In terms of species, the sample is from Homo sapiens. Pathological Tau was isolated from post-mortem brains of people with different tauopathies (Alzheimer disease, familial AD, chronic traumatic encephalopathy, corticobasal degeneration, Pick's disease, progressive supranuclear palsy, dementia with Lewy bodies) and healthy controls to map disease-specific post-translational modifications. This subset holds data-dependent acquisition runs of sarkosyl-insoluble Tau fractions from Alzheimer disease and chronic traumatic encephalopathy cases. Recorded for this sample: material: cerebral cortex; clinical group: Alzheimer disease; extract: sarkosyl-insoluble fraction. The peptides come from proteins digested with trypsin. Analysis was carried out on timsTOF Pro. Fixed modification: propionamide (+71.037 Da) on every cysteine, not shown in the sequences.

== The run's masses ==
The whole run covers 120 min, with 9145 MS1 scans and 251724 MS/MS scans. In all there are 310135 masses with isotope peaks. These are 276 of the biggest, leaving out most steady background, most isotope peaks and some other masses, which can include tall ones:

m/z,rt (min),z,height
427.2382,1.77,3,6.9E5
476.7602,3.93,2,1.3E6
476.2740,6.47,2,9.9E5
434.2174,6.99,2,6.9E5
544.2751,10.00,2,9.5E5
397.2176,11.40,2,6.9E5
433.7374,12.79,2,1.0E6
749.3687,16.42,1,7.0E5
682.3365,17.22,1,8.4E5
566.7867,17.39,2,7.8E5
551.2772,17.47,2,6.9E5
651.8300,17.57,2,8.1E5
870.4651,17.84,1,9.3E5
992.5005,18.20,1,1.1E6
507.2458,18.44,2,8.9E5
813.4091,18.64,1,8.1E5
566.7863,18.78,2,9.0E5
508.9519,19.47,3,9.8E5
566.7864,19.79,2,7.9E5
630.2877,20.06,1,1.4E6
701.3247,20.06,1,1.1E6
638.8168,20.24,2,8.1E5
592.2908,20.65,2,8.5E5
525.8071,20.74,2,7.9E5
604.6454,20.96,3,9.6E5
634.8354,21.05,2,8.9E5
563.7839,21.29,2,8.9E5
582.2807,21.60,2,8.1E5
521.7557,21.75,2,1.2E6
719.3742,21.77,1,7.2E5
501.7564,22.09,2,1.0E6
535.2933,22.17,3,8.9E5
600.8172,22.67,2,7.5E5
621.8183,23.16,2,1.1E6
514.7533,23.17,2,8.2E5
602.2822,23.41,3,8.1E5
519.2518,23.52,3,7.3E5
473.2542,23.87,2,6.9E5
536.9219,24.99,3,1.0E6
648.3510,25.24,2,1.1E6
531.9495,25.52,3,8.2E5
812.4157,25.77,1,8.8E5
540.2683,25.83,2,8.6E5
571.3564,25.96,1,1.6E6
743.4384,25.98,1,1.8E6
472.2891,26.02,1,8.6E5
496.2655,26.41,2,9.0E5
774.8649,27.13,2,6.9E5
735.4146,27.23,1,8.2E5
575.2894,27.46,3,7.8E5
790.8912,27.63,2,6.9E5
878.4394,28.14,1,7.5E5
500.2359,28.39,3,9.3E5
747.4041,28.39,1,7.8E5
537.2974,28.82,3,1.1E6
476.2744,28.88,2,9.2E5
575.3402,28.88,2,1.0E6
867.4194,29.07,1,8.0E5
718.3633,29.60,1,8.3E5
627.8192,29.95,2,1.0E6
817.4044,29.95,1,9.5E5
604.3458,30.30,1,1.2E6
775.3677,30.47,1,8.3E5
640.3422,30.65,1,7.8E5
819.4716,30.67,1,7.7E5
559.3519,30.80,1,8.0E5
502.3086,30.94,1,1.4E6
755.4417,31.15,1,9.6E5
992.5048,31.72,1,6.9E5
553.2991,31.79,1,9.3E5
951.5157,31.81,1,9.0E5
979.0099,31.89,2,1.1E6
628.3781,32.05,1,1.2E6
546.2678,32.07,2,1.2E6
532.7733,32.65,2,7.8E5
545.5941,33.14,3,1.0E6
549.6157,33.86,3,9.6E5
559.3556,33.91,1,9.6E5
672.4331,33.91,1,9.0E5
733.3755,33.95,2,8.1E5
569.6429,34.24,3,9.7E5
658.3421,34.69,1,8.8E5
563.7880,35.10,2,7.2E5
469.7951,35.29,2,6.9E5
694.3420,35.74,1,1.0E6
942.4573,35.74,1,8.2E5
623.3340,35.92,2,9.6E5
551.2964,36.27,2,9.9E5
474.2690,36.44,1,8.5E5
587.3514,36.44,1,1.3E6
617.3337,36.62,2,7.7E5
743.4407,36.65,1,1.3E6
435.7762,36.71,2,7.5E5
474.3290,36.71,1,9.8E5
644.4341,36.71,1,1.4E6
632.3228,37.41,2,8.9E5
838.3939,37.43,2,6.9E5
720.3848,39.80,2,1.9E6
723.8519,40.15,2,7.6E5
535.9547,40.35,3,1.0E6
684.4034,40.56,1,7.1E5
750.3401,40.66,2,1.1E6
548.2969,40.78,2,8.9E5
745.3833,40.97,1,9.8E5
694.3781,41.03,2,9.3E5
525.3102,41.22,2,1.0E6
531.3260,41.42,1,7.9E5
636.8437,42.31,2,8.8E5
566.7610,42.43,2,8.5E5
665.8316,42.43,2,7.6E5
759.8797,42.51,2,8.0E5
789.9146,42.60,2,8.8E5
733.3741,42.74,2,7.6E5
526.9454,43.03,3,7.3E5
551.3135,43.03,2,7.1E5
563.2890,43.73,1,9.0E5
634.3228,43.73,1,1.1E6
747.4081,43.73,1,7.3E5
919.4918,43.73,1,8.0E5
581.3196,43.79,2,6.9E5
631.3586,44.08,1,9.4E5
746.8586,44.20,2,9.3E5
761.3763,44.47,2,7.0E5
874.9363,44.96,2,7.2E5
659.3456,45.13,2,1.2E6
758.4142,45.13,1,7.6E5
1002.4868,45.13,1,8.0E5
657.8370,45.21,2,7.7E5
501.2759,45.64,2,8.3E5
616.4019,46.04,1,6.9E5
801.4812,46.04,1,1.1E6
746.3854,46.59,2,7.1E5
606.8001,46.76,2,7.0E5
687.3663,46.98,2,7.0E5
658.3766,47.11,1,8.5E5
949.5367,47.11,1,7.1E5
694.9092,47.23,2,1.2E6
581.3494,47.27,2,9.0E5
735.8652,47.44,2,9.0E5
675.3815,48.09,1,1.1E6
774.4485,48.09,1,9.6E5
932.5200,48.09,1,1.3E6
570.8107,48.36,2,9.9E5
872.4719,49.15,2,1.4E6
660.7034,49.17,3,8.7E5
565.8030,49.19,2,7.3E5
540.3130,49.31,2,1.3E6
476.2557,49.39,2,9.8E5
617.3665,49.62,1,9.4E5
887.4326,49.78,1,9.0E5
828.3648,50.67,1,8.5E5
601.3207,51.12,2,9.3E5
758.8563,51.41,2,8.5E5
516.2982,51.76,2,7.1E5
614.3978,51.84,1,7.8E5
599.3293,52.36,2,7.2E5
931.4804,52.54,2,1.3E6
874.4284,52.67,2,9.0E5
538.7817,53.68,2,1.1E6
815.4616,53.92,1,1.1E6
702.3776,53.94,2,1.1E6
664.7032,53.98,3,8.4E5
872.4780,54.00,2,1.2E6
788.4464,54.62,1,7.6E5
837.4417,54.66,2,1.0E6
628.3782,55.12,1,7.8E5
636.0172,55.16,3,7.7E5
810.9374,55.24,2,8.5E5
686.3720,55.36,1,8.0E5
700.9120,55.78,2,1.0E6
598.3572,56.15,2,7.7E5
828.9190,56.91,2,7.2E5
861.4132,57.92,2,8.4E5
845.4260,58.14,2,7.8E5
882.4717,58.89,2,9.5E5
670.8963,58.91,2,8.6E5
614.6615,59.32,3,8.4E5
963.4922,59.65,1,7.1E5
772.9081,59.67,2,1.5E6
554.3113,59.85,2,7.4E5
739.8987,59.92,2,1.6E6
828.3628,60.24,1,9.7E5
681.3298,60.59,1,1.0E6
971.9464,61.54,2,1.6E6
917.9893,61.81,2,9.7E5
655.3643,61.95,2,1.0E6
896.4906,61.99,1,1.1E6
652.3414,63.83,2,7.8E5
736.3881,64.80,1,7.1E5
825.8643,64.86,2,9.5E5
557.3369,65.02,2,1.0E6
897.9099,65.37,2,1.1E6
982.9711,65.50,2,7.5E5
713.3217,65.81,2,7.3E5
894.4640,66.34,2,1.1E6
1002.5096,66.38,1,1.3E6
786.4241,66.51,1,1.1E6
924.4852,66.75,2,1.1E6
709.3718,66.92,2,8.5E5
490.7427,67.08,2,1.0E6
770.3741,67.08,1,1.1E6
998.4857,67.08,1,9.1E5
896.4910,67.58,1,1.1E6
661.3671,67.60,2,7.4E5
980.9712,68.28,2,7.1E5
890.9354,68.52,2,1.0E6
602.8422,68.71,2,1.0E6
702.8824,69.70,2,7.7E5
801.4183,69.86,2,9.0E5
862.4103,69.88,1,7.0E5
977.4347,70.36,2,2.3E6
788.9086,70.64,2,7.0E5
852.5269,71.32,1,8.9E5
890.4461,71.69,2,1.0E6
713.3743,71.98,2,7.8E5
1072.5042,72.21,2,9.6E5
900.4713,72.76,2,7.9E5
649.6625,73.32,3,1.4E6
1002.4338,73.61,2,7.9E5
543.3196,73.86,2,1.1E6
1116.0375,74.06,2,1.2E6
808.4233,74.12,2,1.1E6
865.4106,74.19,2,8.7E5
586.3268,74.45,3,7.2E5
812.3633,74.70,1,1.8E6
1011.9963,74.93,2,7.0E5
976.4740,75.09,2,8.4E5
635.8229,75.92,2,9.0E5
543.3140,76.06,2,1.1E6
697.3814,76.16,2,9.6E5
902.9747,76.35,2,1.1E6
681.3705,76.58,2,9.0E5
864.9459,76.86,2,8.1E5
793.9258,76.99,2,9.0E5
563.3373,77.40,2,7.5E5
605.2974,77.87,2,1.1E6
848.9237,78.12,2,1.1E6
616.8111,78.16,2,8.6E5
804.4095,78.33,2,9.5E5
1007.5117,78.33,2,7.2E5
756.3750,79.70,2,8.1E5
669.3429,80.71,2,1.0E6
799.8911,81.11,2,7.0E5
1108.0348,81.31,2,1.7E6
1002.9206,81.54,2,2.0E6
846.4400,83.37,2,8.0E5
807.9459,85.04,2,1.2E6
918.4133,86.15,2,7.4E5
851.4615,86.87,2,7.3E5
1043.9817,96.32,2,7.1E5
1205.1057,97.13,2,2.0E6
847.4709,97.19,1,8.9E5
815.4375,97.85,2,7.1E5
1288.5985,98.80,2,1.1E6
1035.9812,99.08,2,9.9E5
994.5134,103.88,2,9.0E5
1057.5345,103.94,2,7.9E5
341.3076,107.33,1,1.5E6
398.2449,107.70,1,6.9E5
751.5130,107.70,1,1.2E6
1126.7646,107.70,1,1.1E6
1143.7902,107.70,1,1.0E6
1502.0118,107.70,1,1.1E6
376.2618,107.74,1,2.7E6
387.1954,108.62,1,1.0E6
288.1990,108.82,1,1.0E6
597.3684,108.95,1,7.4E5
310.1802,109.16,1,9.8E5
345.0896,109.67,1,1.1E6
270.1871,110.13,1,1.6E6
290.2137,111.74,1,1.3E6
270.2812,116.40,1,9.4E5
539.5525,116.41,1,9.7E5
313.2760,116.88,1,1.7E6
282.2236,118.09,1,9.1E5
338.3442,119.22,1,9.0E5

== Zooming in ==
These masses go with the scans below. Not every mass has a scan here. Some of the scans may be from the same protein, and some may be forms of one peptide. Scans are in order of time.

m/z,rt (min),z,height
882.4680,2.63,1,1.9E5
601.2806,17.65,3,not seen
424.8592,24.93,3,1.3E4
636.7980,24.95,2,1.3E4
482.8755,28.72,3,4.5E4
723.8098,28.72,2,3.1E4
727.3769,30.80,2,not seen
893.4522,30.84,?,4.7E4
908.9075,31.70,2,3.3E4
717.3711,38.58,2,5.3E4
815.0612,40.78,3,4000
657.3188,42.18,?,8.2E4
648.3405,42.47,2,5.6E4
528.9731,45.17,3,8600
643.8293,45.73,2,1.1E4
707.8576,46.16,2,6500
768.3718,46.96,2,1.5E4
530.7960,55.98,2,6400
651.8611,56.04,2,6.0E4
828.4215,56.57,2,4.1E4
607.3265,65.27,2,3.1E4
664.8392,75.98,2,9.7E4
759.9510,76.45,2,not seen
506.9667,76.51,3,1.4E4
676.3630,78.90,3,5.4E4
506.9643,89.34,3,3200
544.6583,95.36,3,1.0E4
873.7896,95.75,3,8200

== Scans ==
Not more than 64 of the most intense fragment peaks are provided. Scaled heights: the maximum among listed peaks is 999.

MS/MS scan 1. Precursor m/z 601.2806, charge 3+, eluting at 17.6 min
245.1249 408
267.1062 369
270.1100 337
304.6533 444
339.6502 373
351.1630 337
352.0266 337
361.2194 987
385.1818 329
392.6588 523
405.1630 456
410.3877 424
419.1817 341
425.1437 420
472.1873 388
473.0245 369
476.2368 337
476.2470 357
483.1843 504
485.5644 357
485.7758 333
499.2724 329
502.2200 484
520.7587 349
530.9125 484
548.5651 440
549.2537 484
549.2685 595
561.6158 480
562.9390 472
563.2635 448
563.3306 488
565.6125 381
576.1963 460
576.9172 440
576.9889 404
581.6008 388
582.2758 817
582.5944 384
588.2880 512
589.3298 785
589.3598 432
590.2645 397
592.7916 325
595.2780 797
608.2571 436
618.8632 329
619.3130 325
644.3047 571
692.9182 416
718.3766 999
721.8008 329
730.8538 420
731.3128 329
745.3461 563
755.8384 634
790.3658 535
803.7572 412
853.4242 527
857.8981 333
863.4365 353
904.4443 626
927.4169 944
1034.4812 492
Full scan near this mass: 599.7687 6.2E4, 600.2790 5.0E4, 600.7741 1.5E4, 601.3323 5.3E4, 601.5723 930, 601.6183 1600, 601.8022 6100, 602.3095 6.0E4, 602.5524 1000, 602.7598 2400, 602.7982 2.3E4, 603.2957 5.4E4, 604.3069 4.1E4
Fragment matches: y_2-NH3 at 245.12, y_3 at 361.22, b_7(2+) at 385.18, y_4 at 476.25, y_15(3+) at 582.28, y_5 at 589.33, prec-H2O(3+) at 595.28, y_6 at 718.38, y_13-NH3(2+) at 745.35, y_8 at 904.44
Peptide: GTHEKDTEGEELDVSR
Probability: 0.90
Could also be: none in contention
From: Ankyrin-2 (ANK2, Q01484)

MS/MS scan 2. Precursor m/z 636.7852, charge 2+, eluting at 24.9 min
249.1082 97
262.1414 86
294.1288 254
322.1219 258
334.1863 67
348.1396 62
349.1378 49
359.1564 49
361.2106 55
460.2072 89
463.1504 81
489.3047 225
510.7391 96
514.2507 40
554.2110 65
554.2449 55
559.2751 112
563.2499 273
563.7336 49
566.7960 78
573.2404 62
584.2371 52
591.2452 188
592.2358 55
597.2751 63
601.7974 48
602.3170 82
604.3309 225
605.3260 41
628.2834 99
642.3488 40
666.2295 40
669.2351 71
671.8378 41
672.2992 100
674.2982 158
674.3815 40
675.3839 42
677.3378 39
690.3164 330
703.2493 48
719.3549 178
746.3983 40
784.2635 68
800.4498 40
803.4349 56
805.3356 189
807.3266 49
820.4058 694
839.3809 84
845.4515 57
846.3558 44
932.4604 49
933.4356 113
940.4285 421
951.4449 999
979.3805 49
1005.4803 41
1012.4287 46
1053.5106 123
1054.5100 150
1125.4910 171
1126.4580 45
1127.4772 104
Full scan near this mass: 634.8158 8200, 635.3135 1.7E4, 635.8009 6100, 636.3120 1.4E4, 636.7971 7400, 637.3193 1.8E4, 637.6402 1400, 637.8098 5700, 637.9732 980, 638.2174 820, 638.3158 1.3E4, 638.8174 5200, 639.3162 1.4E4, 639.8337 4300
Fragment matches: y_2 at 262.14, a_2 at 294.13, b_2 at 322.12, internal-DDK at 359.16, y_3 at 361.21, internal-TDDK at 460.21, internal-MTDD at 463.15, y_4 at 489.30, b_4 at 554.21, y_9-H2O(2+) at 554.24, y_9(2+) at 563.25, b_9(2+) at 563.73, y_5 at 604.33, b_5 at 669.24, y_6 at 719.35, b_6 at 784.26, y_7 at 820.41, y_8-H2O at 933.44, y_8 at 951.44, y_9 at 1125.49, b_9 at 1126.46
Peptide: FCMTDDKVDK
Probability: 0.99
Could also be: none in contention
From: Ankyrin-2 (ANK2, Q01484) (or a close relative)

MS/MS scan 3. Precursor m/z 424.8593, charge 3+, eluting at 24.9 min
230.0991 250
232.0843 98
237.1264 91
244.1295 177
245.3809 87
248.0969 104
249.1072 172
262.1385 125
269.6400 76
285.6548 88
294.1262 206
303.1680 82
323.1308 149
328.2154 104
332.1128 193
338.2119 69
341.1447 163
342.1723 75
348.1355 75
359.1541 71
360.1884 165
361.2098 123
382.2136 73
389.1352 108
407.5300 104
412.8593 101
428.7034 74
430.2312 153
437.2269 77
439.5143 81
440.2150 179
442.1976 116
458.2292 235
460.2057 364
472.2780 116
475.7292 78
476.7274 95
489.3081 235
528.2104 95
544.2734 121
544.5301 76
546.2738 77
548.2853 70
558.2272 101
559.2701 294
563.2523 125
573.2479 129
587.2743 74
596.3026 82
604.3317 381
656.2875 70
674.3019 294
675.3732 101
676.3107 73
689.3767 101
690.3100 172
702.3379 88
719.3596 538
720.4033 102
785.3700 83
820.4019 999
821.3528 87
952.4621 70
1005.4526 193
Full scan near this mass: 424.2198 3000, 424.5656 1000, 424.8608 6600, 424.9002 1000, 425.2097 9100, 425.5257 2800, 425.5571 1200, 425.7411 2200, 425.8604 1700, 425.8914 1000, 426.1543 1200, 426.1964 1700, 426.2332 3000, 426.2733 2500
The same neutral mass as scan 2, in a different charge state and at about the same time. The peaks in common include scan 2's y_2, y_3, y_4, y_5, y_6, y_7 and y_9(2+).
Fragment matches: y_2-H2O at 244.13, y_2 at 262.14, a_2 at 294.13, internal-TDD at 332.11, y_6(2+) at 360.19, y_3 at 361.21, internal-DDKV at 458.23, internal-TDDK at 460.21, y_4-NH3 at 472.28, y_4 at 489.31, y_9(2+) at 563.25, y_5 at 604.33, y_6-NH3 at 702.34, y_6 at 719.36, y_7 at 820.40
Peptide: FCMTDDKVDK
Probability: 0.99
Could also be: none in contention
From: Ankyrin-2 (ANK2, Q01484) (or a close relative)

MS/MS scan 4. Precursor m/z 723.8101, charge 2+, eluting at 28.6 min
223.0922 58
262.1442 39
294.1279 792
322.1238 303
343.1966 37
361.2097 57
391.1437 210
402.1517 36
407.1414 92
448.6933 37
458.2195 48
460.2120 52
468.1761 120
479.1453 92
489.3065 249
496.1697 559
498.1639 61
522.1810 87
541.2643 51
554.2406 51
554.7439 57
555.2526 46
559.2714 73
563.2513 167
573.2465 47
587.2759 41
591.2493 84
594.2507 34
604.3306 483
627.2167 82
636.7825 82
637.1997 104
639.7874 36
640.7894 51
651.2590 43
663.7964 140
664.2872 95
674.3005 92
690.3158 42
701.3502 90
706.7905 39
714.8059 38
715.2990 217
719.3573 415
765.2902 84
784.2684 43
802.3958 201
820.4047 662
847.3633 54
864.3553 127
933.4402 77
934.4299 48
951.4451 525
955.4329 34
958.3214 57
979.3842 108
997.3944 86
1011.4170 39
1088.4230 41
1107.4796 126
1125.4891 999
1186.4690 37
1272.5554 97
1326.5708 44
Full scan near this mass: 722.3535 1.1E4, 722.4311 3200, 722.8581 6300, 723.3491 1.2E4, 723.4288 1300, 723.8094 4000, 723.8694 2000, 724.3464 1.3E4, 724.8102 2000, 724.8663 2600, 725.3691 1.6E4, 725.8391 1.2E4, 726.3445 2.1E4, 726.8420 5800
Against scan 3, this peptide measures about 174.05 Da heavier. The peaks in common include scan 3's y_2, y_3, y_4, y_5, y_6, y_7 and y_9(2+).
Fragment matches: y_2 at 262.14, a_2 at 294.13, b_2 at 322.12, y_3-H2O at 343.20, y_3 at 361.21, internal-CMT at 407.14, a_3 at 468.18, y_4 at 489.31, b_3 at 496.17, y_9-H2O(2+) at 554.24, y_9-NH3(2+) at 554.74, y_9(2+) at 563.25, y_5 at 604.33, b_4 at 627.22, y_10(2+) at 636.78, y_6-H2O at 701.35, prec-H2O(2+) at 714.81, prec-NH3(2+) at 715.30, y_6 at 719.36, y_7-H2O at 802.40, y_7 at 820.40, y_8-H2O at 933.44, y_8-NH3 at 934.43, y_8 at 951.45, b_7 at 958.32, y_9-H2O at 1107.48, y_9 at 1125.49, y_10 at 1272.56
Peptide: CFCMTDDKVDK
Probability: 0.99
Could also be: none in contention
From: Ankyrin-2 (ANK2, Q01484) (or a close relative)

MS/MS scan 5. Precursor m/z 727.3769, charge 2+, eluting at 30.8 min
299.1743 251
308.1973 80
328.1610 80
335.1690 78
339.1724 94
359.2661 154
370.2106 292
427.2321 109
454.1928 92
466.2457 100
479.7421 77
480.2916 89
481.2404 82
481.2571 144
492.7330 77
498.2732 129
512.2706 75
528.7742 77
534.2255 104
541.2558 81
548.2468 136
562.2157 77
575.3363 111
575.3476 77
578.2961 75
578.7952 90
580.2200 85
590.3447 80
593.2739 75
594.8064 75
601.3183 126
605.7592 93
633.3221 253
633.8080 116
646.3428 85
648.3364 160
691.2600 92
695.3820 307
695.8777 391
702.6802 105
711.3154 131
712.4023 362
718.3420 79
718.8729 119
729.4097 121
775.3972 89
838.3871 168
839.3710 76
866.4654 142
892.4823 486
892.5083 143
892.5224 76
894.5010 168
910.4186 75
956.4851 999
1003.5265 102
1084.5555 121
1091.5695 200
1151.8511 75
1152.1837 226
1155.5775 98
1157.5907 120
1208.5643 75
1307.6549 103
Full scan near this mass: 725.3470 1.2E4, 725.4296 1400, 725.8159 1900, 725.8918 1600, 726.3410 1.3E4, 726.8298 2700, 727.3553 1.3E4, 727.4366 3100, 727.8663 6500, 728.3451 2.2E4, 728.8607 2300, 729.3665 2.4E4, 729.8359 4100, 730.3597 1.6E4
Fragment matches: b_3 at 299.17, internal-QAQ at 328.16, y_3 at 359.27, b_4 at 370.21, b_5-NH3 at 481.24, b_5 at 498.27, b_10(2+) at 548.25, y_5 at 575.34, y_10(2+) at 578.30, y_10(2+) iso1 at 578.80, y_11-H2O(2+) at 633.32, y_11-NH3(2+) at 633.81, y_6-NH3 at 695.38, internal-PM[Oxidation]HSEL at 711.32, y_6 at 712.40, prec-NH3(2+) at 718.87, y_8 at 956.49, y_9 at 1084.56, y_10 at 1155.58, b_11 at 1208.56, b_12 at 1307.65
Peptide: GLQAQPM[Oxidation]HSELVK
Probability: 0.75
Could also be: GLQAQP[Oxidation]MHSELVK (0.25)
From: Ankyrin-2 (ANK2, Q01484)

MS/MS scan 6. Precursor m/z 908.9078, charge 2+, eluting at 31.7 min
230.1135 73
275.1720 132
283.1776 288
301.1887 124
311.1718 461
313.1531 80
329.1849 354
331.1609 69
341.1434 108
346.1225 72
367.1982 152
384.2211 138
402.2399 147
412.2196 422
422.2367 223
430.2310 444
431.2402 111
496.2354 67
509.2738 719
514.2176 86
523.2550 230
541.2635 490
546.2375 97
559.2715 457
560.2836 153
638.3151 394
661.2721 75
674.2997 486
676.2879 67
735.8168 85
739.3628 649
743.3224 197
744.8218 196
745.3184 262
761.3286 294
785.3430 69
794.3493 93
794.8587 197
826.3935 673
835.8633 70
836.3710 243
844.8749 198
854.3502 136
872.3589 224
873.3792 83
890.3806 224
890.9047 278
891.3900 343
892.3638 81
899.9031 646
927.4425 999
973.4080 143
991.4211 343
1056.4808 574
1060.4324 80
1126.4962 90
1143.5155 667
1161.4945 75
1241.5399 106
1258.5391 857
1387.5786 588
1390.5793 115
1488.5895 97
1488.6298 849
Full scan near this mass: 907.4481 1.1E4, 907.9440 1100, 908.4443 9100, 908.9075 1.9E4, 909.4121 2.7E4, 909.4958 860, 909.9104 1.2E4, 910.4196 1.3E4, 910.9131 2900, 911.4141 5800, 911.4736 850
Fragment matches: b_3 at 230.11, y_2 at 275.17, a_4 at 301.19, b_4-H2O at 311.17, b_4 at 329.18, internal-TED at 346.12, b_5-H2O at 412.22, y_3 at 422.24, b_5 at 430.23, y_4 at 509.27, b_6-H2O at 541.26, b_6 at 559.27, y_5 at 638.32, b_7 at 674.30, y_13-H2O(2+) at 735.82, y_6 at 739.36, b_8-H2O at 743.32, y_13(2+) at 744.82, y_13(2+) iso1 at 745.32, b_8 at 761.33, y_14-H2O(2+) at 785.34, y_14(2+) at 794.35, y_7 at 826.39, y_15-H2O(2+) at 835.86, y_15-NH3(2+) at 836.37, y_15(2+) at 844.87, b_9-H2O at 872.36, b_9 at 890.38, prec-H2O(2+) at 899.90, y_8 at 927.44, b_10-H2O at 973.41, b_10 at 991.42, y_9 at 1056.48, b_11-H2O at 1060.43, y_10-NH3 at 1126.50, y_10 at 1143.52, b_12-H2O at 1161.49, y_11 at 1258.54, y_12 at 1387.58, y_13 at 1488.63
Peptide: GATVTEDSETSTESFQK
Probability: 0.99
Could also be: none in contention
From: Ankyrin-2 (ANK2, Q01484)

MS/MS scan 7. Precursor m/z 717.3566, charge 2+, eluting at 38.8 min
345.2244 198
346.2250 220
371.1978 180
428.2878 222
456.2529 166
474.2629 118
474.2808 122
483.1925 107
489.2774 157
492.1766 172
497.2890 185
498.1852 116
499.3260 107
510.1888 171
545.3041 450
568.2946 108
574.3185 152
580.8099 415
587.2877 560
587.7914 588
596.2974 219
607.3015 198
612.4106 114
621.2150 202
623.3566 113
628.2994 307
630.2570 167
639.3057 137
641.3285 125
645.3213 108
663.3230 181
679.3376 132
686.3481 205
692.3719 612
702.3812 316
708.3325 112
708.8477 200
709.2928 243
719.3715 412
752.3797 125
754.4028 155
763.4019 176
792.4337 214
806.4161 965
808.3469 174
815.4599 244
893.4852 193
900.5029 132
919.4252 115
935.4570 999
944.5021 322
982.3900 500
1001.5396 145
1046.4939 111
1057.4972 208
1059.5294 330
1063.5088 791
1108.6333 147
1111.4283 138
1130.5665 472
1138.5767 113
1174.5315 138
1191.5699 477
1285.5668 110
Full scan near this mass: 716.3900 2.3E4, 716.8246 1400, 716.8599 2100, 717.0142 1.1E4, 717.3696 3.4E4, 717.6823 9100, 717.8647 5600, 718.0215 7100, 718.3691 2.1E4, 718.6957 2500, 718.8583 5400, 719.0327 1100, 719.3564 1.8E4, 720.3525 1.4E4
Fragment matches: y_3 at 345.22, b_3 at 371.20, y_4-H2O at 456.25, y_4 at 474.26, y_5 at 545.30, y_10-H2O(2+) at 587.29, y_10-H2O(2+) iso1 at 587.79, y_10(2+) at 596.30, b_5 at 628.30, y_6 at 692.37, prec-NH3(2+) at 708.85, y_7 at 806.42, y_8 at 935.46, y_9-NH3 at 1046.49, y_9 at 1063.51, y_10-NH3 at 1174.53, y_10 at 1191.57
Peptide: LEQQENFAEVAR
Probability: 0.99
Could also be: none in contention
From: Ankyrin-2 (ANK2, Q01484)

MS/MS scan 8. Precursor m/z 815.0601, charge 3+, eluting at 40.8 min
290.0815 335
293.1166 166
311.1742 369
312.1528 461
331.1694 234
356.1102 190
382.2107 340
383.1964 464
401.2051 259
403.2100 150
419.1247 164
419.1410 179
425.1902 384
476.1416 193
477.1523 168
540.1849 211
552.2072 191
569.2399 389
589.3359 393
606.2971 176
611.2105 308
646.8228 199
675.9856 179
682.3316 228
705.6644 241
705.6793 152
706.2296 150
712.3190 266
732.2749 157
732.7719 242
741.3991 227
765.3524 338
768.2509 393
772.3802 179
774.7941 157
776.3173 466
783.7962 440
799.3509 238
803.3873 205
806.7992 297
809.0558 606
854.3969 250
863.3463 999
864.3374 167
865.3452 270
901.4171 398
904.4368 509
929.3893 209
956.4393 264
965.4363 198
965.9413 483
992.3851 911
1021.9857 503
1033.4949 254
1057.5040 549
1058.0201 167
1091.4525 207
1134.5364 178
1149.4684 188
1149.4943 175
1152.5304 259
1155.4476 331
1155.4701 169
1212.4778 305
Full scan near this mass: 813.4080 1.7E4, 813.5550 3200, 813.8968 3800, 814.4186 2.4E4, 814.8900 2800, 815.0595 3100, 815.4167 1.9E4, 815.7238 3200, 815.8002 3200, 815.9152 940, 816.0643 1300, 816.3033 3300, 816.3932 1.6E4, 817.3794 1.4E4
Fragment matches: b_3-H2O at 312.15, b_4-H2O at 383.20, b_4 at 401.21, y_5 at 589.34, b_7-NH3 at 682.33, prec-H2O(3+) at 809.06, b_16-H2O(2+) at 854.40, y_16(2+) at 901.42, y_8 at 904.44, y_17-H2O(2+) at 956.44, y_17(2+) at 965.44, y_18(2+) at 1021.99, y_9 at 1033.49, y_19(2+) at 1057.50, y_10 at 1134.54
Peptide: ESLALQGTHEKDTEGEELDVSR
Probability: 0.90
Could also be: none in contention
From: Ankyrin-2 (ANK2, Q01484)
Probably mixed in: CDEGYESGFM[Oxidation]M[Oxidation]MK (2+, m/z 815.80): b_2 at 290.08, b_3 at 419.12, y_3 at 425.19, b_6 at 768.25, y_6 at 776.32, y_7 at 863.35, y_10 at 1212.48

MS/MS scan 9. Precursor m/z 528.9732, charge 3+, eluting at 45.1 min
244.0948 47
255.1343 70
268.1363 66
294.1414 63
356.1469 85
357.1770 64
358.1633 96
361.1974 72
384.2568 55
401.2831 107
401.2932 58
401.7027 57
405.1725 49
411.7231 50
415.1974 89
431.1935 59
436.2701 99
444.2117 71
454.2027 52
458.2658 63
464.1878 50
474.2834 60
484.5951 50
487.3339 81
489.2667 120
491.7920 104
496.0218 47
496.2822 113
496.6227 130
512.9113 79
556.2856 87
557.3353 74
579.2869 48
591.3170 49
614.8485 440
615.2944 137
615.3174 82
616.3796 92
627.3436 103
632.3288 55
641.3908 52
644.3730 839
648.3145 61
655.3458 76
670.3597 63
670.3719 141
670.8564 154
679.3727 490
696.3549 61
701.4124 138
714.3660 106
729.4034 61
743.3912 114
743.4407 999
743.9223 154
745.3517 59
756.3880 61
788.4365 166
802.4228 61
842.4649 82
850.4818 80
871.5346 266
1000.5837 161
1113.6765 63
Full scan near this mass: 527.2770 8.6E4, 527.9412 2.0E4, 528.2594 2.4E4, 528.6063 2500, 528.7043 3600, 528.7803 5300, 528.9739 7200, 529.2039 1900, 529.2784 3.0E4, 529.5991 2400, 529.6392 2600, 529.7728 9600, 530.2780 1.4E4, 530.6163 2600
Fragment matches: internal-NE at 244.09, internal-NEI at 357.18, internal-EDL at 358.16, y_3-NH3 at 384.26, y_3 at 401.28, y_7(2+) at 436.27, y_8-H2O(2+) at 491.79, y_9(2+) at 557.34, y_10(2+) at 614.85, y_5-NH3 at 627.34, y_5 at 644.37, y_11-H2O(2+) at 670.36, y_11-NH3(2+) at 670.86, y_11(2+) at 679.37, b_6-H2O at 696.35, b_6 at 714.37, y_6 at 743.44, b_7 at 842.46, y_7 at 871.53, y_8 at 1000.58, y_9 at 1113.68
Peptide: VKEDLEKVNEILR
Probability: 0.99
Could also be: none in contention
From: Ankyrin-2 (ANK2, Q01484)

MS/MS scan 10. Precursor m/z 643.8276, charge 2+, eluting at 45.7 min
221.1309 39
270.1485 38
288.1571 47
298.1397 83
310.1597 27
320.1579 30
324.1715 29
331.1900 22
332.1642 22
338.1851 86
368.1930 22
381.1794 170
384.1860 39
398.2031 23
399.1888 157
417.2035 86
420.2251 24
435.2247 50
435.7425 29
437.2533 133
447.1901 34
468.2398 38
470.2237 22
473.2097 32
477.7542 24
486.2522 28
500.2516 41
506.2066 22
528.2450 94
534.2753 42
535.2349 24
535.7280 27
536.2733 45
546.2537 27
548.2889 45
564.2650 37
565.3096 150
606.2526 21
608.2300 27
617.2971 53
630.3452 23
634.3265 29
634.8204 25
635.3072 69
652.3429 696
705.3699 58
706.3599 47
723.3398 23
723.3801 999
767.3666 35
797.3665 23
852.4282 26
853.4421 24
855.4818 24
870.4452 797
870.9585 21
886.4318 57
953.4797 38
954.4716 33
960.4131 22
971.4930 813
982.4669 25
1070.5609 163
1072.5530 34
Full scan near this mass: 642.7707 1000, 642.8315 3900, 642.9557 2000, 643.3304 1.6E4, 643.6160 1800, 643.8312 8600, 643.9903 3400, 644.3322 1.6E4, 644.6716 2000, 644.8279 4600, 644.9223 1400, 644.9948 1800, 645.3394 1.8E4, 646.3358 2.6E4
Fragment matches: a_3 at 288.16, b_3-H2O at 298.14, y_2 at 338.19, b_4-H2O at 399.19, b_4 at 417.20, y_3-NH3 at 420.23, internal-SVTF at 435.22, y_3 at 437.25, y_8(2+) at 486.25, a_5 at 536.27, b_5-H2O at 546.25, y_4-NH3 at 548.29, b_5 at 564.27, y_4 at 565.31, b_6-H2O at 617.30, y_5-H2O at 634.33, prec-H2O(2+) at 634.82, b_6 at 635.31, y_5 at 652.34, y_6-H2O at 705.37, y_6-NH3 at 706.36, y_6 at 723.38, y_7-H2O at 852.43, y_7 at 870.45, y_8-H2O at 953.48, y_8-NH3 at 954.47, y_8 at 971.49, y_9 at 1070.56
Peptide: ESVTFASQVYR
Probability: 0.99
Could also be: none in contention
From: Ankyrin-2 (ANK2, Q01484)

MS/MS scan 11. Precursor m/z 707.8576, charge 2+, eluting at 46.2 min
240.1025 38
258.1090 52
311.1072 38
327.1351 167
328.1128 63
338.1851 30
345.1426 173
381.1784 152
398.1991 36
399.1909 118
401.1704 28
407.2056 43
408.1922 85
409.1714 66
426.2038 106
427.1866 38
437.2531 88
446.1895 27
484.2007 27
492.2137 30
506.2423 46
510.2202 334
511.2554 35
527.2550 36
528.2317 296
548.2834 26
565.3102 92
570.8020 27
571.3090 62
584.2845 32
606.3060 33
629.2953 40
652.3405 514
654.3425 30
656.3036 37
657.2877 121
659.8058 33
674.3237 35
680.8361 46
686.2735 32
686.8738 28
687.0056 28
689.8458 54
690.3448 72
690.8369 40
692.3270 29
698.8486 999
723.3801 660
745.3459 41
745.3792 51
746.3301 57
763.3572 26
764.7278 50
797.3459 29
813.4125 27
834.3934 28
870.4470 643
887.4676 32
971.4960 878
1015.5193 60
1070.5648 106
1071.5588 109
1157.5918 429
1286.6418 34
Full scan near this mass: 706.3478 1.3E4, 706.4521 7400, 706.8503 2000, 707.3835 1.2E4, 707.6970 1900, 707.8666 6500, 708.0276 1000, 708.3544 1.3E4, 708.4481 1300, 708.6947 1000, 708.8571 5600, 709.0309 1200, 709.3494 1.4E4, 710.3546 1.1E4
Against scan 10, the neutral mass is about 128.06 Da heavier. Recurring here: that scan's y_2, y_3, y_4, y_5, y_6, y_7, y_8 and y_9. Moved by the same mass: scan 10's b_5 to 692.33 (b_6 here), b_6 to 763.36 (b_7 here).
Fragment matches: b_2 at 258.11, b_3-H2O at 327.14, b_3-NH3 at 328.11, y_2 at 338.19, b_3 at 345.14, b_4-H2O at 426.20, b_4-NH3 at 427.19, y_3 at 437.25, b_5-NH3 at 528.23, y_4-NH3 at 548.28, y_4 at 565.31, y_5 at 652.34, b_6 at 692.33, prec-H2O(2+) at 698.85, y_6 at 723.38, b_7-H2O at 745.35, b_7-NH3 at 746.33, b_7 at 763.36, y_7 at 870.45, y_8 at 971.50, y_9 at 1070.56, y_9 iso1 at 1071.56, y_10 at 1157.59, y_11 at 1286.64
Peptide: QESVTFASQVYR
Probability: 0.99
Could also be: none in contention
From: Ankyrin-2 (ANK2, Q01484)

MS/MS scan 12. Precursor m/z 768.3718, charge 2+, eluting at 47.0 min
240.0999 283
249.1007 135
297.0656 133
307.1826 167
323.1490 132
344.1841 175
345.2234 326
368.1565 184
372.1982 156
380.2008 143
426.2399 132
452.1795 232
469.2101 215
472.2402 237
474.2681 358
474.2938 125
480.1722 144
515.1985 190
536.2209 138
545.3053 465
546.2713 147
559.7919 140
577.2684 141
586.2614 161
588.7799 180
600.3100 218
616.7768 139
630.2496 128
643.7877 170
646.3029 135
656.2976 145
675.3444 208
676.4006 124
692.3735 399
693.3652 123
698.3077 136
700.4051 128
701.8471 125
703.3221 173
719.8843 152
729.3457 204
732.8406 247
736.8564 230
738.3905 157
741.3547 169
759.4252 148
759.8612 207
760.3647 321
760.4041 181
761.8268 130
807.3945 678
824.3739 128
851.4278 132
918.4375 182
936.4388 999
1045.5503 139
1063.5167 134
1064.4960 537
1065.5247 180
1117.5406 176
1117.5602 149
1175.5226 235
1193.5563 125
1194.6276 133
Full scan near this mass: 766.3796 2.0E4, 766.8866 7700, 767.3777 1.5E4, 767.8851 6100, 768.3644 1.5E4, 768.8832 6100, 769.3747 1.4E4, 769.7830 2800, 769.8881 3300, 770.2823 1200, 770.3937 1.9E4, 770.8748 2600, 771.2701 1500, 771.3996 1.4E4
Against scan 7, this peptide measures about 102.03 Da heavier. Recurring here: scan 7's y_3, y_4, y_5 and y_6.
Fragment matches: b_3 at 344.18, y_3 at 345.22, b_4 at 472.24, y_4 at 474.27, y_5 at 545.31, b_5 at 600.31, y_6-NH3 at 675.34, y_6 at 692.37, b_6 at 729.35, prec-NH3(2+) at 759.86, prec-NH3(2+) iso1 at 760.36, y_7 at 807.39, y_8-H2O at 918.44, y_8 at 936.44, y_9 at 1064.50, y_10-NH3 at 1175.52
Peptide: TLEQQEN[Deamidated]FAEVAR
Probability: 0.99
Could also be: none in contention
From: Ankyrin-2 (ANK2, Q01484)

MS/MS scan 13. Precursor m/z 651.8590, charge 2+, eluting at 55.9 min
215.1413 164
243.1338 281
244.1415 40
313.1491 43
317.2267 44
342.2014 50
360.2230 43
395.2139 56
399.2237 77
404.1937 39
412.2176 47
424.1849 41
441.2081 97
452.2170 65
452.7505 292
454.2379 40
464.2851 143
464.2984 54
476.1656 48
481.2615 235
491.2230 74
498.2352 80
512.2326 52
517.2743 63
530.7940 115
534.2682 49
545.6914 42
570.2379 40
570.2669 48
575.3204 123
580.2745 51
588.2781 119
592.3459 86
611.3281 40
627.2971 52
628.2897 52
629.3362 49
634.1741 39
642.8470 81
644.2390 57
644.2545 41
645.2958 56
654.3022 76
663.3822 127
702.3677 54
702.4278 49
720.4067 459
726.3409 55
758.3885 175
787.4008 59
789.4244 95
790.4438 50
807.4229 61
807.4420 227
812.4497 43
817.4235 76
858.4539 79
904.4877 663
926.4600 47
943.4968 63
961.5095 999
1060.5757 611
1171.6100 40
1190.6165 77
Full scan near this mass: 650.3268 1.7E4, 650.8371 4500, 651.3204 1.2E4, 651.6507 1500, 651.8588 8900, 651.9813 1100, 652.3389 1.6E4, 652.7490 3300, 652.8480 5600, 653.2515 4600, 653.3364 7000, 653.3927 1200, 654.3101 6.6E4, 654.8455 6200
Fragment matches: a_2 at 215.14, b_2 at 243.13, internal-PSGA at 313.15, b_3 at 342.20, y_8-H2O(2+) at 395.21, b_4 at 399.22, internal-GAQF at 404.19, internal-PSGAQ at 441.21, y_9(2+) at 452.75, y_4 at 464.29, y_10(2+) at 481.26, y_11(2+) at 530.79, y_5-NH3 at 575.32, internal-PSGAQF at 588.28, y_5 at 592.35, prec-H2O(2+) at 642.85, y_6 at 663.38, y_7 at 720.41, y_8-H2O at 789.42, y_8 at 807.44, y_9 at 904.49, y_10-H2O at 943.50, y_10 at 961.51, y_11 at 1060.58, y_12-H2O at 1171.61
Peptide: IEVGPSGAQFLGK
Probability: 0.99
Could also be: none in contention
From: Ankyrin-2 (ANK2, Q01484)

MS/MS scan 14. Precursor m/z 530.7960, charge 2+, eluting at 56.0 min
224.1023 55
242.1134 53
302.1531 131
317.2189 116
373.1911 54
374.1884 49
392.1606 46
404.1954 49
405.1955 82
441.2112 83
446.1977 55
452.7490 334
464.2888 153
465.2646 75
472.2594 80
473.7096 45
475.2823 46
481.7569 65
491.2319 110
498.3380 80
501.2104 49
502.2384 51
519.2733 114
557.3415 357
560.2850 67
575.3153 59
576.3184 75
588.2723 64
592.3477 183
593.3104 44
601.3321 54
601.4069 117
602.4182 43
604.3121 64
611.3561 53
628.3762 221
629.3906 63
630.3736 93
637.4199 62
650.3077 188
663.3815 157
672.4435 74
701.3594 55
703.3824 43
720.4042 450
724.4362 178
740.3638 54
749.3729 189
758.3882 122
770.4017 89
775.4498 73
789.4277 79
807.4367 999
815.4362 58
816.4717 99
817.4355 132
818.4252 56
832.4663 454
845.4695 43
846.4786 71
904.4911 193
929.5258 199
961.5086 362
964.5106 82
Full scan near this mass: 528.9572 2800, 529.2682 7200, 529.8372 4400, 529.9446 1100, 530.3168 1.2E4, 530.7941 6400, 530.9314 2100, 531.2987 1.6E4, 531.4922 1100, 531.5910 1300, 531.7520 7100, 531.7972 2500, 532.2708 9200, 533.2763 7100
Relative to scan 13, the neutral mass is about 242.13 Da lighter. The peaks in common include that scan's y_4, y_5, y_6, y_7, y_8, y_9, y_9(2+) and y_10.
Fragment matches: internal-GPS-H2O at 224.10, internal-GPS at 242.11, y_3 at 317.22, internal-GAQF at 404.20, internal-PSGAQ at 441.21, y_9(2+) at 452.75, y_4 at 464.29, y_10-H2O(2+) at 472.26, y_5-NH3 at 575.32, y_5 at 592.35, y_6 at 663.38, y_7-NH3 at 703.38, y_7 at 720.40, y_8-H2O at 789.43, y_8 at 807.44, y_9 at 904.49, y_10 at 961.51
Peptide: VGPSGAQFLGK
Probability: 0.99
Could also be: none in contention
From: Ankyrin-2 (ANK2, Q01484)

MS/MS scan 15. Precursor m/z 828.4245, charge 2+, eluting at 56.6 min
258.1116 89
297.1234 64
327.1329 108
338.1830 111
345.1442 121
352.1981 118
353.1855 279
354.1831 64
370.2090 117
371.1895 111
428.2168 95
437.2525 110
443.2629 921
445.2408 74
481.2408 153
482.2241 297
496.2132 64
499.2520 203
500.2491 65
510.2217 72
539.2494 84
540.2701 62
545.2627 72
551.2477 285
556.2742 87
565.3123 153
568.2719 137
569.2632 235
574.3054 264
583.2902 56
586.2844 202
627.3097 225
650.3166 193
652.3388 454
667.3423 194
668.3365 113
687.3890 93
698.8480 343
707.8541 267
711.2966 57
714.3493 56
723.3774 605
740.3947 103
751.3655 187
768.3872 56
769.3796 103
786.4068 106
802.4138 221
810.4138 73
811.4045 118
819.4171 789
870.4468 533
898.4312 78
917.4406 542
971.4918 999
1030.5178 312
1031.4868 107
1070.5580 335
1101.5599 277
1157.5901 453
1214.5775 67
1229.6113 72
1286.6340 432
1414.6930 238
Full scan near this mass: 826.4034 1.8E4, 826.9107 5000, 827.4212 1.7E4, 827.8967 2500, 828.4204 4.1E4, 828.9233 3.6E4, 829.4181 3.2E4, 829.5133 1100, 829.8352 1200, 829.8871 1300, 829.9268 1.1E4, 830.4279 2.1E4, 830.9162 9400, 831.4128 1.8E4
Relative to scan 11, the neutral mass is about 241.13 Da heavier. The peaks in common include that scan's y_4, y_5, y_6, y_7, y_8, y_9, y_10 and y_11. Moved by the same mass: that scan's b_2 to 499.25 (b_4 here), b_3 to 586.28 (b_5 here).
Fragment matches: y_2 at 338.18, b_3-H2O at 352.20, b_3-NH3 at 353.19, b_3 at 370.21, y_3 at 437.25, b_4-H2O at 481.24, b_4-NH3 at 482.22, b_4 at 499.25, y_4 at 565.31, b_5-H2O at 568.27, b_5-NH3 at 569.26, b_5 at 586.28, y_5 at 652.34, b_6-H2O at 667.34, b_6-NH3 at 668.34, y_12-H2O(2+) at 698.85, y_12(2+) at 707.85, y_6 at 723.38, b_7-H2O at 768.39, b_7-NH3 at 769.38, b_7 at 786.41, prec-H2O(2+) at 819.42, y_7 at 870.45, y_8 at 971.49, y_9 at 1070.56, y_10 at 1157.59, y_11 at 1286.63, y_12 at 1414.69
Peptide: QIQESVTFASQVYR
Probability: 0.99
Could also be: none in contention
From: Ankyrin-2 (ANK2, Q01484)
Probably mixed in: LEQGQAIDDLMPAQK (2+, m/z 828.92): b_3 at 371.19, b_4 at 428.22, y_4 at 443.26, b_5 at 556.27, y_5 at 574.31, b_6 at 627.31, y_6 at 687.39, b_7 at 740.39, y_7 at 802.41, y_8 at 917.44, y_9 at 1030.52, y_10 at 1101.56, b_11 at 1214.58

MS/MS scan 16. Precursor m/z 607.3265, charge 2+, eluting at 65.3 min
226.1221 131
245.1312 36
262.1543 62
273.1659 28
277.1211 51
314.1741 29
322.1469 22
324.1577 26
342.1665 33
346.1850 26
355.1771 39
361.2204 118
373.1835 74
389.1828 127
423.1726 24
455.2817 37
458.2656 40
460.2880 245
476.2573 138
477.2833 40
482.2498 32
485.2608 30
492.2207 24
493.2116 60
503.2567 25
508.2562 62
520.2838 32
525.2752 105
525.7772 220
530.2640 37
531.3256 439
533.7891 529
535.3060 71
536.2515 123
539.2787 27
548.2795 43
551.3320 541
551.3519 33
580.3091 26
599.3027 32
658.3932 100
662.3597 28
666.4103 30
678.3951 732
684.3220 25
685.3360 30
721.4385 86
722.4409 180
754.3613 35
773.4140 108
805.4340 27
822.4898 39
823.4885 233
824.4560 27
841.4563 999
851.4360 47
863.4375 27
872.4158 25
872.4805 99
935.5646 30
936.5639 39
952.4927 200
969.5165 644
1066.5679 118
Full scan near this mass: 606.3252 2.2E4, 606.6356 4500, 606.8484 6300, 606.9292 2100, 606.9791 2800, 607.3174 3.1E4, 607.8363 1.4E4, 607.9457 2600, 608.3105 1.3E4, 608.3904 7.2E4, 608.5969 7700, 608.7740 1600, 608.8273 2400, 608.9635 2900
Fragment matches: b_2 at 245.13, y_2 at 262.15, b_3-H2O at 355.18, y_3 at 361.22, b_3 at 373.18, internal-PQY at 389.18, y_4 at 460.29, y_8-H2O(2+) at 476.26, y_8(2+) at 485.26, a_4 at 508.26, y_9-NH3(2+) at 525.28, y_5 at 531.33, y_9(2+) at 533.79, b_4 at 536.25, y_6 at 678.40, b_6 at 754.36, y_7 at 841.46, b_8 at 952.49, y_8 at 969.52, y_9 at 1066.57
Peptide: FPQYFAVVSR
Probability: 0.99
Could also be: none in contention
From: Ankyrin-2 (ANK2, Q01484) (or a close relative)

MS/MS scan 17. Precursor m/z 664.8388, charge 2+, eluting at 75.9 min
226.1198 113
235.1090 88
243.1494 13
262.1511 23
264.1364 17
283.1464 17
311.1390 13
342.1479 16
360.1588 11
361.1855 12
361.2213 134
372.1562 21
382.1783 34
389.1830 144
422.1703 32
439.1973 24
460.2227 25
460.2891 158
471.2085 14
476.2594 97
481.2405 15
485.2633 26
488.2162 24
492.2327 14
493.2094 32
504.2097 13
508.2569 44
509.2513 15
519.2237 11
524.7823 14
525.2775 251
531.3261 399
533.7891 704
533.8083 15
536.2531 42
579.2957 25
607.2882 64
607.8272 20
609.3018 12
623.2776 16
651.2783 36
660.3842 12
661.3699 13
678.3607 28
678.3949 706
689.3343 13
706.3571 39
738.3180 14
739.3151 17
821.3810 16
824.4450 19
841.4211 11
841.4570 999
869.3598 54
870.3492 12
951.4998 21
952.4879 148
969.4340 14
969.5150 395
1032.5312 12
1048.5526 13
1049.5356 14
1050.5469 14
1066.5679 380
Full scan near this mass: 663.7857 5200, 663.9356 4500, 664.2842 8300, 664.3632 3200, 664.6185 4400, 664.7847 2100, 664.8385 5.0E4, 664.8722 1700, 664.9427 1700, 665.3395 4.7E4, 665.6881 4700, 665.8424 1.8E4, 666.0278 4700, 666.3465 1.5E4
Compared with scan 16, the neutral mass is about 115.02 Da heavier. Shared peaks include that scan's y_4, y_5, y_6, y_7, y_8, y_8(2+), y_9 and y_9(2+). Moved by the same mass: that scan's b_2 to 360.16 (b_3 here), b_3 to 488.22 (b_4 here), b_4 to 651.28 (b_5 here).
Fragment matches: internal-PQ at 226.12, a_2 at 235.11, y_2 at 262.15, internal-YF-CO at 283.15, internal-YF at 311.14, b_3-H2O at 342.15, b_3 at 360.16, y_3 at 361.22, internal-YFA at 382.18, internal-PQY at 389.18, internal-QYF at 439.20, a_4 at 460.22, y_4 at 460.29, y_8-H2O(2+) at 476.26, y_8(2+) at 485.26, b_4 at 488.22, y_9-H2O(2+) at 524.78, y_9-NH3(2+) at 525.28, y_5 at 531.33, y_9(2+) at 533.79, internal-FPQY at 536.25, internal-PQYFA at 607.29, b_5 at 651.28, y_6-H2O at 660.38, y_6-NH3 at 661.37, y_6 at 678.39, internal-PQYFAV at 706.36, y_7 at 841.46, y_8-H2O at 951.50, y_8-NH3 at 952.49, y_8 at 969.52, y_9-H2O at 1048.55, y_9-NH3 at 1049.54, y_9-NH3 iso1 at 1050.55, y_9 at 1066.57
Peptide: DFPQYFAVVSR
Probability: 0.99
Could also be: none in contention
From: Ankyrin-2 (ANK2, Q01484) (or a close relative)

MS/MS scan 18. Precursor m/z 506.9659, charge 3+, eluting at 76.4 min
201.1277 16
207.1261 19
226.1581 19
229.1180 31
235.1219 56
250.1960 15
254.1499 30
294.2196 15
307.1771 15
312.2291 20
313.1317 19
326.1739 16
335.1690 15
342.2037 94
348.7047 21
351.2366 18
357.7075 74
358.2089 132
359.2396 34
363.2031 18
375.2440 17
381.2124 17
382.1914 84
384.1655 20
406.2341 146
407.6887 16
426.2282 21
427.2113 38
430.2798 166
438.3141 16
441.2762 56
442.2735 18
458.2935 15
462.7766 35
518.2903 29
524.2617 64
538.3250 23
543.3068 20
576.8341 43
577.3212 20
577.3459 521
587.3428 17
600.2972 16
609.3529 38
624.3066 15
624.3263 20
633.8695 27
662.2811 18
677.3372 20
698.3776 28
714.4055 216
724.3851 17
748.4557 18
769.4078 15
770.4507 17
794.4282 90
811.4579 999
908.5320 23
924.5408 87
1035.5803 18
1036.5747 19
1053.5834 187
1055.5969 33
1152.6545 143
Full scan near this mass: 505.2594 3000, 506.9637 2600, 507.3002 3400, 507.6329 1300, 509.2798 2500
Fragment matches: y_4-NH3(2+) at 207.13, a_3 at 226.16, internal-VE at 229.12, b_3 at 254.15, internal-VIV at 312.23, internal-IVE at 342.20, y_6(2+) at 357.71, y_3 at 359.24, y_7(2+) at 406.23, internal-HFAA at 427.21, y_4 at 430.28, y_8(2+) at 462.78, y_9-H2O(2+) at 518.29, internal-PHFAA at 524.26, internal-PVIVE at 538.33, y_10(2+) at 576.83, y_5 at 577.35, y_6 at 714.41, y_7-NH3 at 794.43, y_7 at 811.46, y_8 at 924.54, y_9-H2O at 1035.58, y_9-H2O iso1 at 1036.57, y_9 at 1053.58, y_10 at 1152.65
Peptide: GPVIVEIPHFAALR
Probability: 0.99
Could also be: none in contention
From: Ankyrin-2 (ANK2, Q01484)

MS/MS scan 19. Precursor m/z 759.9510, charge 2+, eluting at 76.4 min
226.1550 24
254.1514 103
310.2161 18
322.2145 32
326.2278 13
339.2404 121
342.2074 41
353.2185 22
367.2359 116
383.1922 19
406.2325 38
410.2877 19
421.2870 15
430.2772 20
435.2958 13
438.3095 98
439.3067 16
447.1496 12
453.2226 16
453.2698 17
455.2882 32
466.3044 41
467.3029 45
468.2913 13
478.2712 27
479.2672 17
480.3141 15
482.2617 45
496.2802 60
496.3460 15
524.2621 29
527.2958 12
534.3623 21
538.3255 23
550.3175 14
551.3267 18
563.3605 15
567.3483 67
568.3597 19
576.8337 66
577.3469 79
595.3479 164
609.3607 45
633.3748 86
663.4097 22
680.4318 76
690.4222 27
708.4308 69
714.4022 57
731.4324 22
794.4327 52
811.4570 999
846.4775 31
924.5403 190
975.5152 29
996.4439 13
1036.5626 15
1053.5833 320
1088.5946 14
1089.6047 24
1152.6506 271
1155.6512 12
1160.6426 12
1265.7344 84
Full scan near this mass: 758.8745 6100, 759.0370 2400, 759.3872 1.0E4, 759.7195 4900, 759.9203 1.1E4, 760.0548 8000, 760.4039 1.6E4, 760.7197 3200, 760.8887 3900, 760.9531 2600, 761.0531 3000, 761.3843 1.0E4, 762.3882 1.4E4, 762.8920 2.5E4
Same neutral mass as scan 18, at another charge and at about the same time. Recurring here: that scan's y_5, y_6, y_7, y_7(2+), y_8, y_9, y_10 and y_10(2+).
Fragment matches: a_3 at 226.16, b_3 at 254.15, a_4 at 339.24, b_4 at 367.24, y_7(2+) at 406.23, y_4 at 430.28, a_5 at 438.31, internal-PHFA at 453.22, internal-IVEI at 455.29, b_5 at 466.30, internal-PHFAA at 524.26, y_9(2+) at 527.30, internal-PVIVE at 538.33, a_6 at 567.35, y_10(2+) at 576.83, y_5 at 577.35, b_6 at 595.35, y_11(2+) at 633.37, a_7 at 680.43, b_7-H2O at 690.42, b_7 at 708.43, y_6 at 714.40, y_13(2+) at 731.43, y_7-NH3 at 794.43, y_7 at 811.46, y_8 at 924.54, y_9-NH3 at 1036.56, y_9 at 1053.58, b_10 at 1089.60, y_10 at 1152.65, b_11 at 1160.64, y_11 at 1265.73
Peptide: GPVIVEIPHFAALR
Probability: 0.99
Could also be: none in contention
From: Ankyrin-2 (ANK2, Q01484)

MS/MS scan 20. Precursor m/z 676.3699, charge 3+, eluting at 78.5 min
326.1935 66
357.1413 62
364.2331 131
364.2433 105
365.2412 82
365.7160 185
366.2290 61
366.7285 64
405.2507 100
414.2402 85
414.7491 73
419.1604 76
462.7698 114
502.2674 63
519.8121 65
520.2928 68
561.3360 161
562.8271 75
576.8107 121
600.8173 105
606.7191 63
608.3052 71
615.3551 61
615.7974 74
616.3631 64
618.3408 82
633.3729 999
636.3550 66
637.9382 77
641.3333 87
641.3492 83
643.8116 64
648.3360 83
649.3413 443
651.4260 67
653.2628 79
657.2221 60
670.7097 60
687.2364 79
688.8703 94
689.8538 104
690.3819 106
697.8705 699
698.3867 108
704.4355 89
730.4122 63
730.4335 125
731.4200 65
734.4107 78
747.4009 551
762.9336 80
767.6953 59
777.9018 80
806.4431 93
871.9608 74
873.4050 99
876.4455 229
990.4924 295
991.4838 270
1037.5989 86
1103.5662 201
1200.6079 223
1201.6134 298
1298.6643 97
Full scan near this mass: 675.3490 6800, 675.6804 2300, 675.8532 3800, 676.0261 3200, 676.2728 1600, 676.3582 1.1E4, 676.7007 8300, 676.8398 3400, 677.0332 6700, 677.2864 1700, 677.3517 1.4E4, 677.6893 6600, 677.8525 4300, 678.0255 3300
Fragment matches: b_3 at 364.23, b_7(2+) at 365.72, internal-PPPL at 405.25, b_8(2+) at 414.24, b_9(2+) at 462.77, y_5 at 561.34, y_11(2+) at 600.82, internal-PPLNEG at 608.31, b_6-H2O at 615.36, b_6 at 633.37, internal-PPPLNE at 648.34, y_12(2+) at 649.34, y_13-H2O(2+) at 688.87, y_6 at 690.38, y_13(2+) at 697.87, b_7 at 730.43, y_7 at 747.40, y_8 at 876.45, y_9 at 990.49, b_10 at 1037.60, y_10 at 1103.57, y_11 at 1200.61, y_11 iso1 at 1201.61
Peptide: LHLPTAPPPLNEGESLVSR
Probability: 0.99
Could also be: none in contention
From: Ankyrin-2 (ANK2, Q01484)

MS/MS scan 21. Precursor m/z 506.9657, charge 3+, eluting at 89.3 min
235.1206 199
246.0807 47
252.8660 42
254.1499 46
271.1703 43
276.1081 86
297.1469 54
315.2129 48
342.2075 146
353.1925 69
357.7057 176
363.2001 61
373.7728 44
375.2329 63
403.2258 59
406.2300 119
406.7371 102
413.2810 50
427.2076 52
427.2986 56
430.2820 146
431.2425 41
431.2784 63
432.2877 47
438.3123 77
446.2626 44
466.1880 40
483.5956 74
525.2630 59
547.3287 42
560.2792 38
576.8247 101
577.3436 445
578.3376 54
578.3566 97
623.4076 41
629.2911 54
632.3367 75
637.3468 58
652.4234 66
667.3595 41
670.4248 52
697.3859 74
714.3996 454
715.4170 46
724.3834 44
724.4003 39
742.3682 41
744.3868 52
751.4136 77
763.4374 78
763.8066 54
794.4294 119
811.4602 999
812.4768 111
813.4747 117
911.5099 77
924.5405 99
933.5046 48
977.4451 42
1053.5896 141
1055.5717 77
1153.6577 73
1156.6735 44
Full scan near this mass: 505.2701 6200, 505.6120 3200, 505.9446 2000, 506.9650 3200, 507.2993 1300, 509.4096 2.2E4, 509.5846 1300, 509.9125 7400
Same precursor as scan 18, but 13 min later. Shared peaks include scan 18's y_5, y_6, y_6(2+), y_7, y_7(2+), y_8, y_9 and y_10(2+).
Fragment matches: internal-PH at 235.12, b_3 at 254.15, y_3-NH3 at 342.21, y_6(2+) at 357.71, y_7(2+) at 406.23, internal-HFAA at 427.21, y_4 at 430.28, y_10(2+) at 576.82, y_5 at 577.34, internal-PHFAAL at 637.35, y_6-NH3 at 697.39, y_6 at 714.40, y_7-NH3 at 794.43, y_7 at 811.46, y_8 at 924.54, y_9 at 1053.59
Peptide: GPVIVEIPHFAALR
Probability: 0.99
Could also be: none in contention
From: Ankyrin-2 (ANK2, Q01484)

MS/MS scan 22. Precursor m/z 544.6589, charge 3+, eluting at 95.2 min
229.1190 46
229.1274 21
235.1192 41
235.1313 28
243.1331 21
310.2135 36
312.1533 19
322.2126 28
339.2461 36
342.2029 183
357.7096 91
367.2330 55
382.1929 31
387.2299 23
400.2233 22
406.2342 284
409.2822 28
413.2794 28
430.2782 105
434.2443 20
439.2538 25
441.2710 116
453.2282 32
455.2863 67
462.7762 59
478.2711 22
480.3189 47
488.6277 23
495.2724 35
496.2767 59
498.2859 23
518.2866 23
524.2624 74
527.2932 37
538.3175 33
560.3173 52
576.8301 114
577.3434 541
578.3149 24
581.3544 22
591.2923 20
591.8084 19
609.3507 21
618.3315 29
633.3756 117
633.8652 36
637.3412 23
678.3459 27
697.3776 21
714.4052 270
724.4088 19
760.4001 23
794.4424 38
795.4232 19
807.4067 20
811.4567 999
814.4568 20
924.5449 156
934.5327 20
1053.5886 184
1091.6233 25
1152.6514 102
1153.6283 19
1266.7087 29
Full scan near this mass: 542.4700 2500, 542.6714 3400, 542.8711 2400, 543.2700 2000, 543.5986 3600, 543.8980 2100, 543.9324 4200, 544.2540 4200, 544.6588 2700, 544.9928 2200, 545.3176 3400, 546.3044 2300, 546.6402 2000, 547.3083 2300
Compared with scan 19, this peptide measures about 113.07 Da heavier. Shared peaks include that scan's y_7, y_7(2+), y_8, y_9, y_9(2+), y_10, y_10(2+) and y_11(2+).
Fragment matches: internal-VE at 229.12, internal-PH at 235.12, internal-EI at 243.13, internal-PVI at 310.21, internal-IVE at 342.20, y_6(2+) at 357.71, b_4 at 367.23, y_7(2+) at 406.23, internal-PVIV at 409.28, y_4 at 430.28, internal-VEIP at 439.25, internal-VIVE at 441.27, internal-PHFA at 453.23, internal-IVEI at 455.29, y_8(2+) at 462.78, b_5 at 480.32, internal-IPHF at 495.27, y_9-H2O(2+) at 518.29, internal-PHFAA at 524.26, y_9(2+) at 527.29, y_5-NH3 at 560.32, y_10(2+) at 576.83, y_5 at 577.34, y_11(2+) at 633.38, y_6-NH3 at 697.38, y_6 at 714.41, y_7-NH3 at 794.44, y_7 at 811.46, y_8 at 924.54, y_9 at 1053.59, y_10 at 1152.65
Peptide: LGPVIVEIPHFAALR
Probability: 0.99
Could also be: none in contention
From: Ankyrin-2 (ANK2, Q01484)

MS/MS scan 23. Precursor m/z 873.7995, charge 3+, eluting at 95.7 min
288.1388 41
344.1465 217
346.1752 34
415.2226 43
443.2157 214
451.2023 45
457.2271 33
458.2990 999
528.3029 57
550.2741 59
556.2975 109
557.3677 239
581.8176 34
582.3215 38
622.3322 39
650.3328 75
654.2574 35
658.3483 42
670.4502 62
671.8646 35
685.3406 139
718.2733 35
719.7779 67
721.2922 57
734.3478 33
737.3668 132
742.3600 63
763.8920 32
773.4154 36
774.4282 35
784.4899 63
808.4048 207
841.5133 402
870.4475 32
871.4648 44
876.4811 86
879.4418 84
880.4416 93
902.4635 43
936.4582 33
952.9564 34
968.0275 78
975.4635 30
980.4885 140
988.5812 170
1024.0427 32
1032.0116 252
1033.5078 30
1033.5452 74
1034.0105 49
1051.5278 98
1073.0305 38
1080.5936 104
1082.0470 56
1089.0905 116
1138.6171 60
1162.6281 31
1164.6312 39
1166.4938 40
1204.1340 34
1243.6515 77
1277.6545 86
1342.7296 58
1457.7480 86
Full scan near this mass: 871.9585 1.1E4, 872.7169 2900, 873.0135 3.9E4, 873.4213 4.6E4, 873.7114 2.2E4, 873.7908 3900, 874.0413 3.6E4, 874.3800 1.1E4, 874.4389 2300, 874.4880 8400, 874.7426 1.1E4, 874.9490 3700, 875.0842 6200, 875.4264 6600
Fragment matches: b_3 at 344.15, b_4 at 443.22, y_4 at 458.30, a_5 at 528.30, b_5 at 556.30, y_5 at 557.37, y_10(2+) at 581.82, y_10(2+) iso1 at 582.32, b_11(2+) at 622.33, y_6 at 670.45, b_12(2+) at 671.86, b_6 at 685.34, b_7 at 742.36, y_7 at 784.49, y_8 at 841.51, b_8 at 870.45, y_17(2+) at 968.03, b_17(2+) at 975.46, y_9 at 988.58, y_18-NH3(2+) at 1024.04, b_18(2+) at 1032.01, b_19-NH3(2+) at 1073.03, b_10 at 1080.59, y_19(2+) at 1089.09, y_20(2+) at 1138.62, y_10 at 1162.63, b_11 at 1243.65, y_11 at 1277.65, b_12 at 1342.73, b_13 at 1457.75
Peptide: DVEVLEGKPIYVDCFGNLVPLTK
Probability: 0.99
Could also be: none in contention
From: Ankyrin-2 (ANK2, Q01484)

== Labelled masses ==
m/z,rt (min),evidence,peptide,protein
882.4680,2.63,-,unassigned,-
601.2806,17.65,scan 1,GTHEKDTEGEELDVSR,ANK2
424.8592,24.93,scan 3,FCMTDDKVDK,ANK2 (or a close relative)
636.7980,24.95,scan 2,FCMTDDKVDK,ANK2 (or a close relative)
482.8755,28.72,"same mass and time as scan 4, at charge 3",CFCMTDDKVDK,ANK2 (or a close relative)
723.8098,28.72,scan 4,CFCMTDDKVDK,ANK2 (or a close relative)
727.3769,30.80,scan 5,GLQAQPM[Oxidation]HSELVK (site uncertain),ANK2
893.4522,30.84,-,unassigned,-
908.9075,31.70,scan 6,GATVTEDSETSTESFQK,ANK2
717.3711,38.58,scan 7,LEQQENFAEVAR,ANK2
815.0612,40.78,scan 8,ESLALQGTHEKDTEGEELDVSR,ANK2
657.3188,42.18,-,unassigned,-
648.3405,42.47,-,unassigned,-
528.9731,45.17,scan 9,VKEDLEKVNEILR,ANK2
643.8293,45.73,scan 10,ESVTFASQVYR,ANK2
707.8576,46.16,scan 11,QESVTFASQVYR,ANK2
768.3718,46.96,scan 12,TLEQQEN[Deamidated]FAEVAR,ANK2
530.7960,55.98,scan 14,VGPSGAQFLGK,ANK2
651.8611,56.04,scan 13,IEVGPSGAQFLGK,ANK2
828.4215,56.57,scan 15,QIQESVTFASQVYR,ANK2
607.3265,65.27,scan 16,FPQYFAVVSR,ANK2 (or a close relative)
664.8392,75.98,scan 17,DFPQYFAVVSR,ANK2 (or a close relative)
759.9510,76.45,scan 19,GPVIVEIPHFAALR,ANK2
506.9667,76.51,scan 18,GPVIVEIPHFAALR,ANK2
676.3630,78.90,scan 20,LHLPTAPPPLNEGESLVSR,ANK2
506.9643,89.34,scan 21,GPVIVEIPHFAALR,ANK2
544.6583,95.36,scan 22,LGPVIVEIPHFAALR,ANK2
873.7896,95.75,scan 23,DVEVLEGKPIYVDCFGNLVPLTK,ANK2

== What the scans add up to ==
- Scans 1, 2, 3, 4, 5, 6, 7, 8, 9, 10, 11, 12, 13, 14, 15, 16, 17, 18, 19, 20, 21, 22 and 23: 20 peptides of Ankyrin-2 (ANK2, Q01484). These scans cover residues 1031-1062, 1074-1088, 1146-1156, 1195-1207, 1306-1319, 1346-1369, 1372-1394, 1555-1567, 2293-2309 and 2810-2831 of its 3957 residues. 4 of the peptides could also come from a close relative.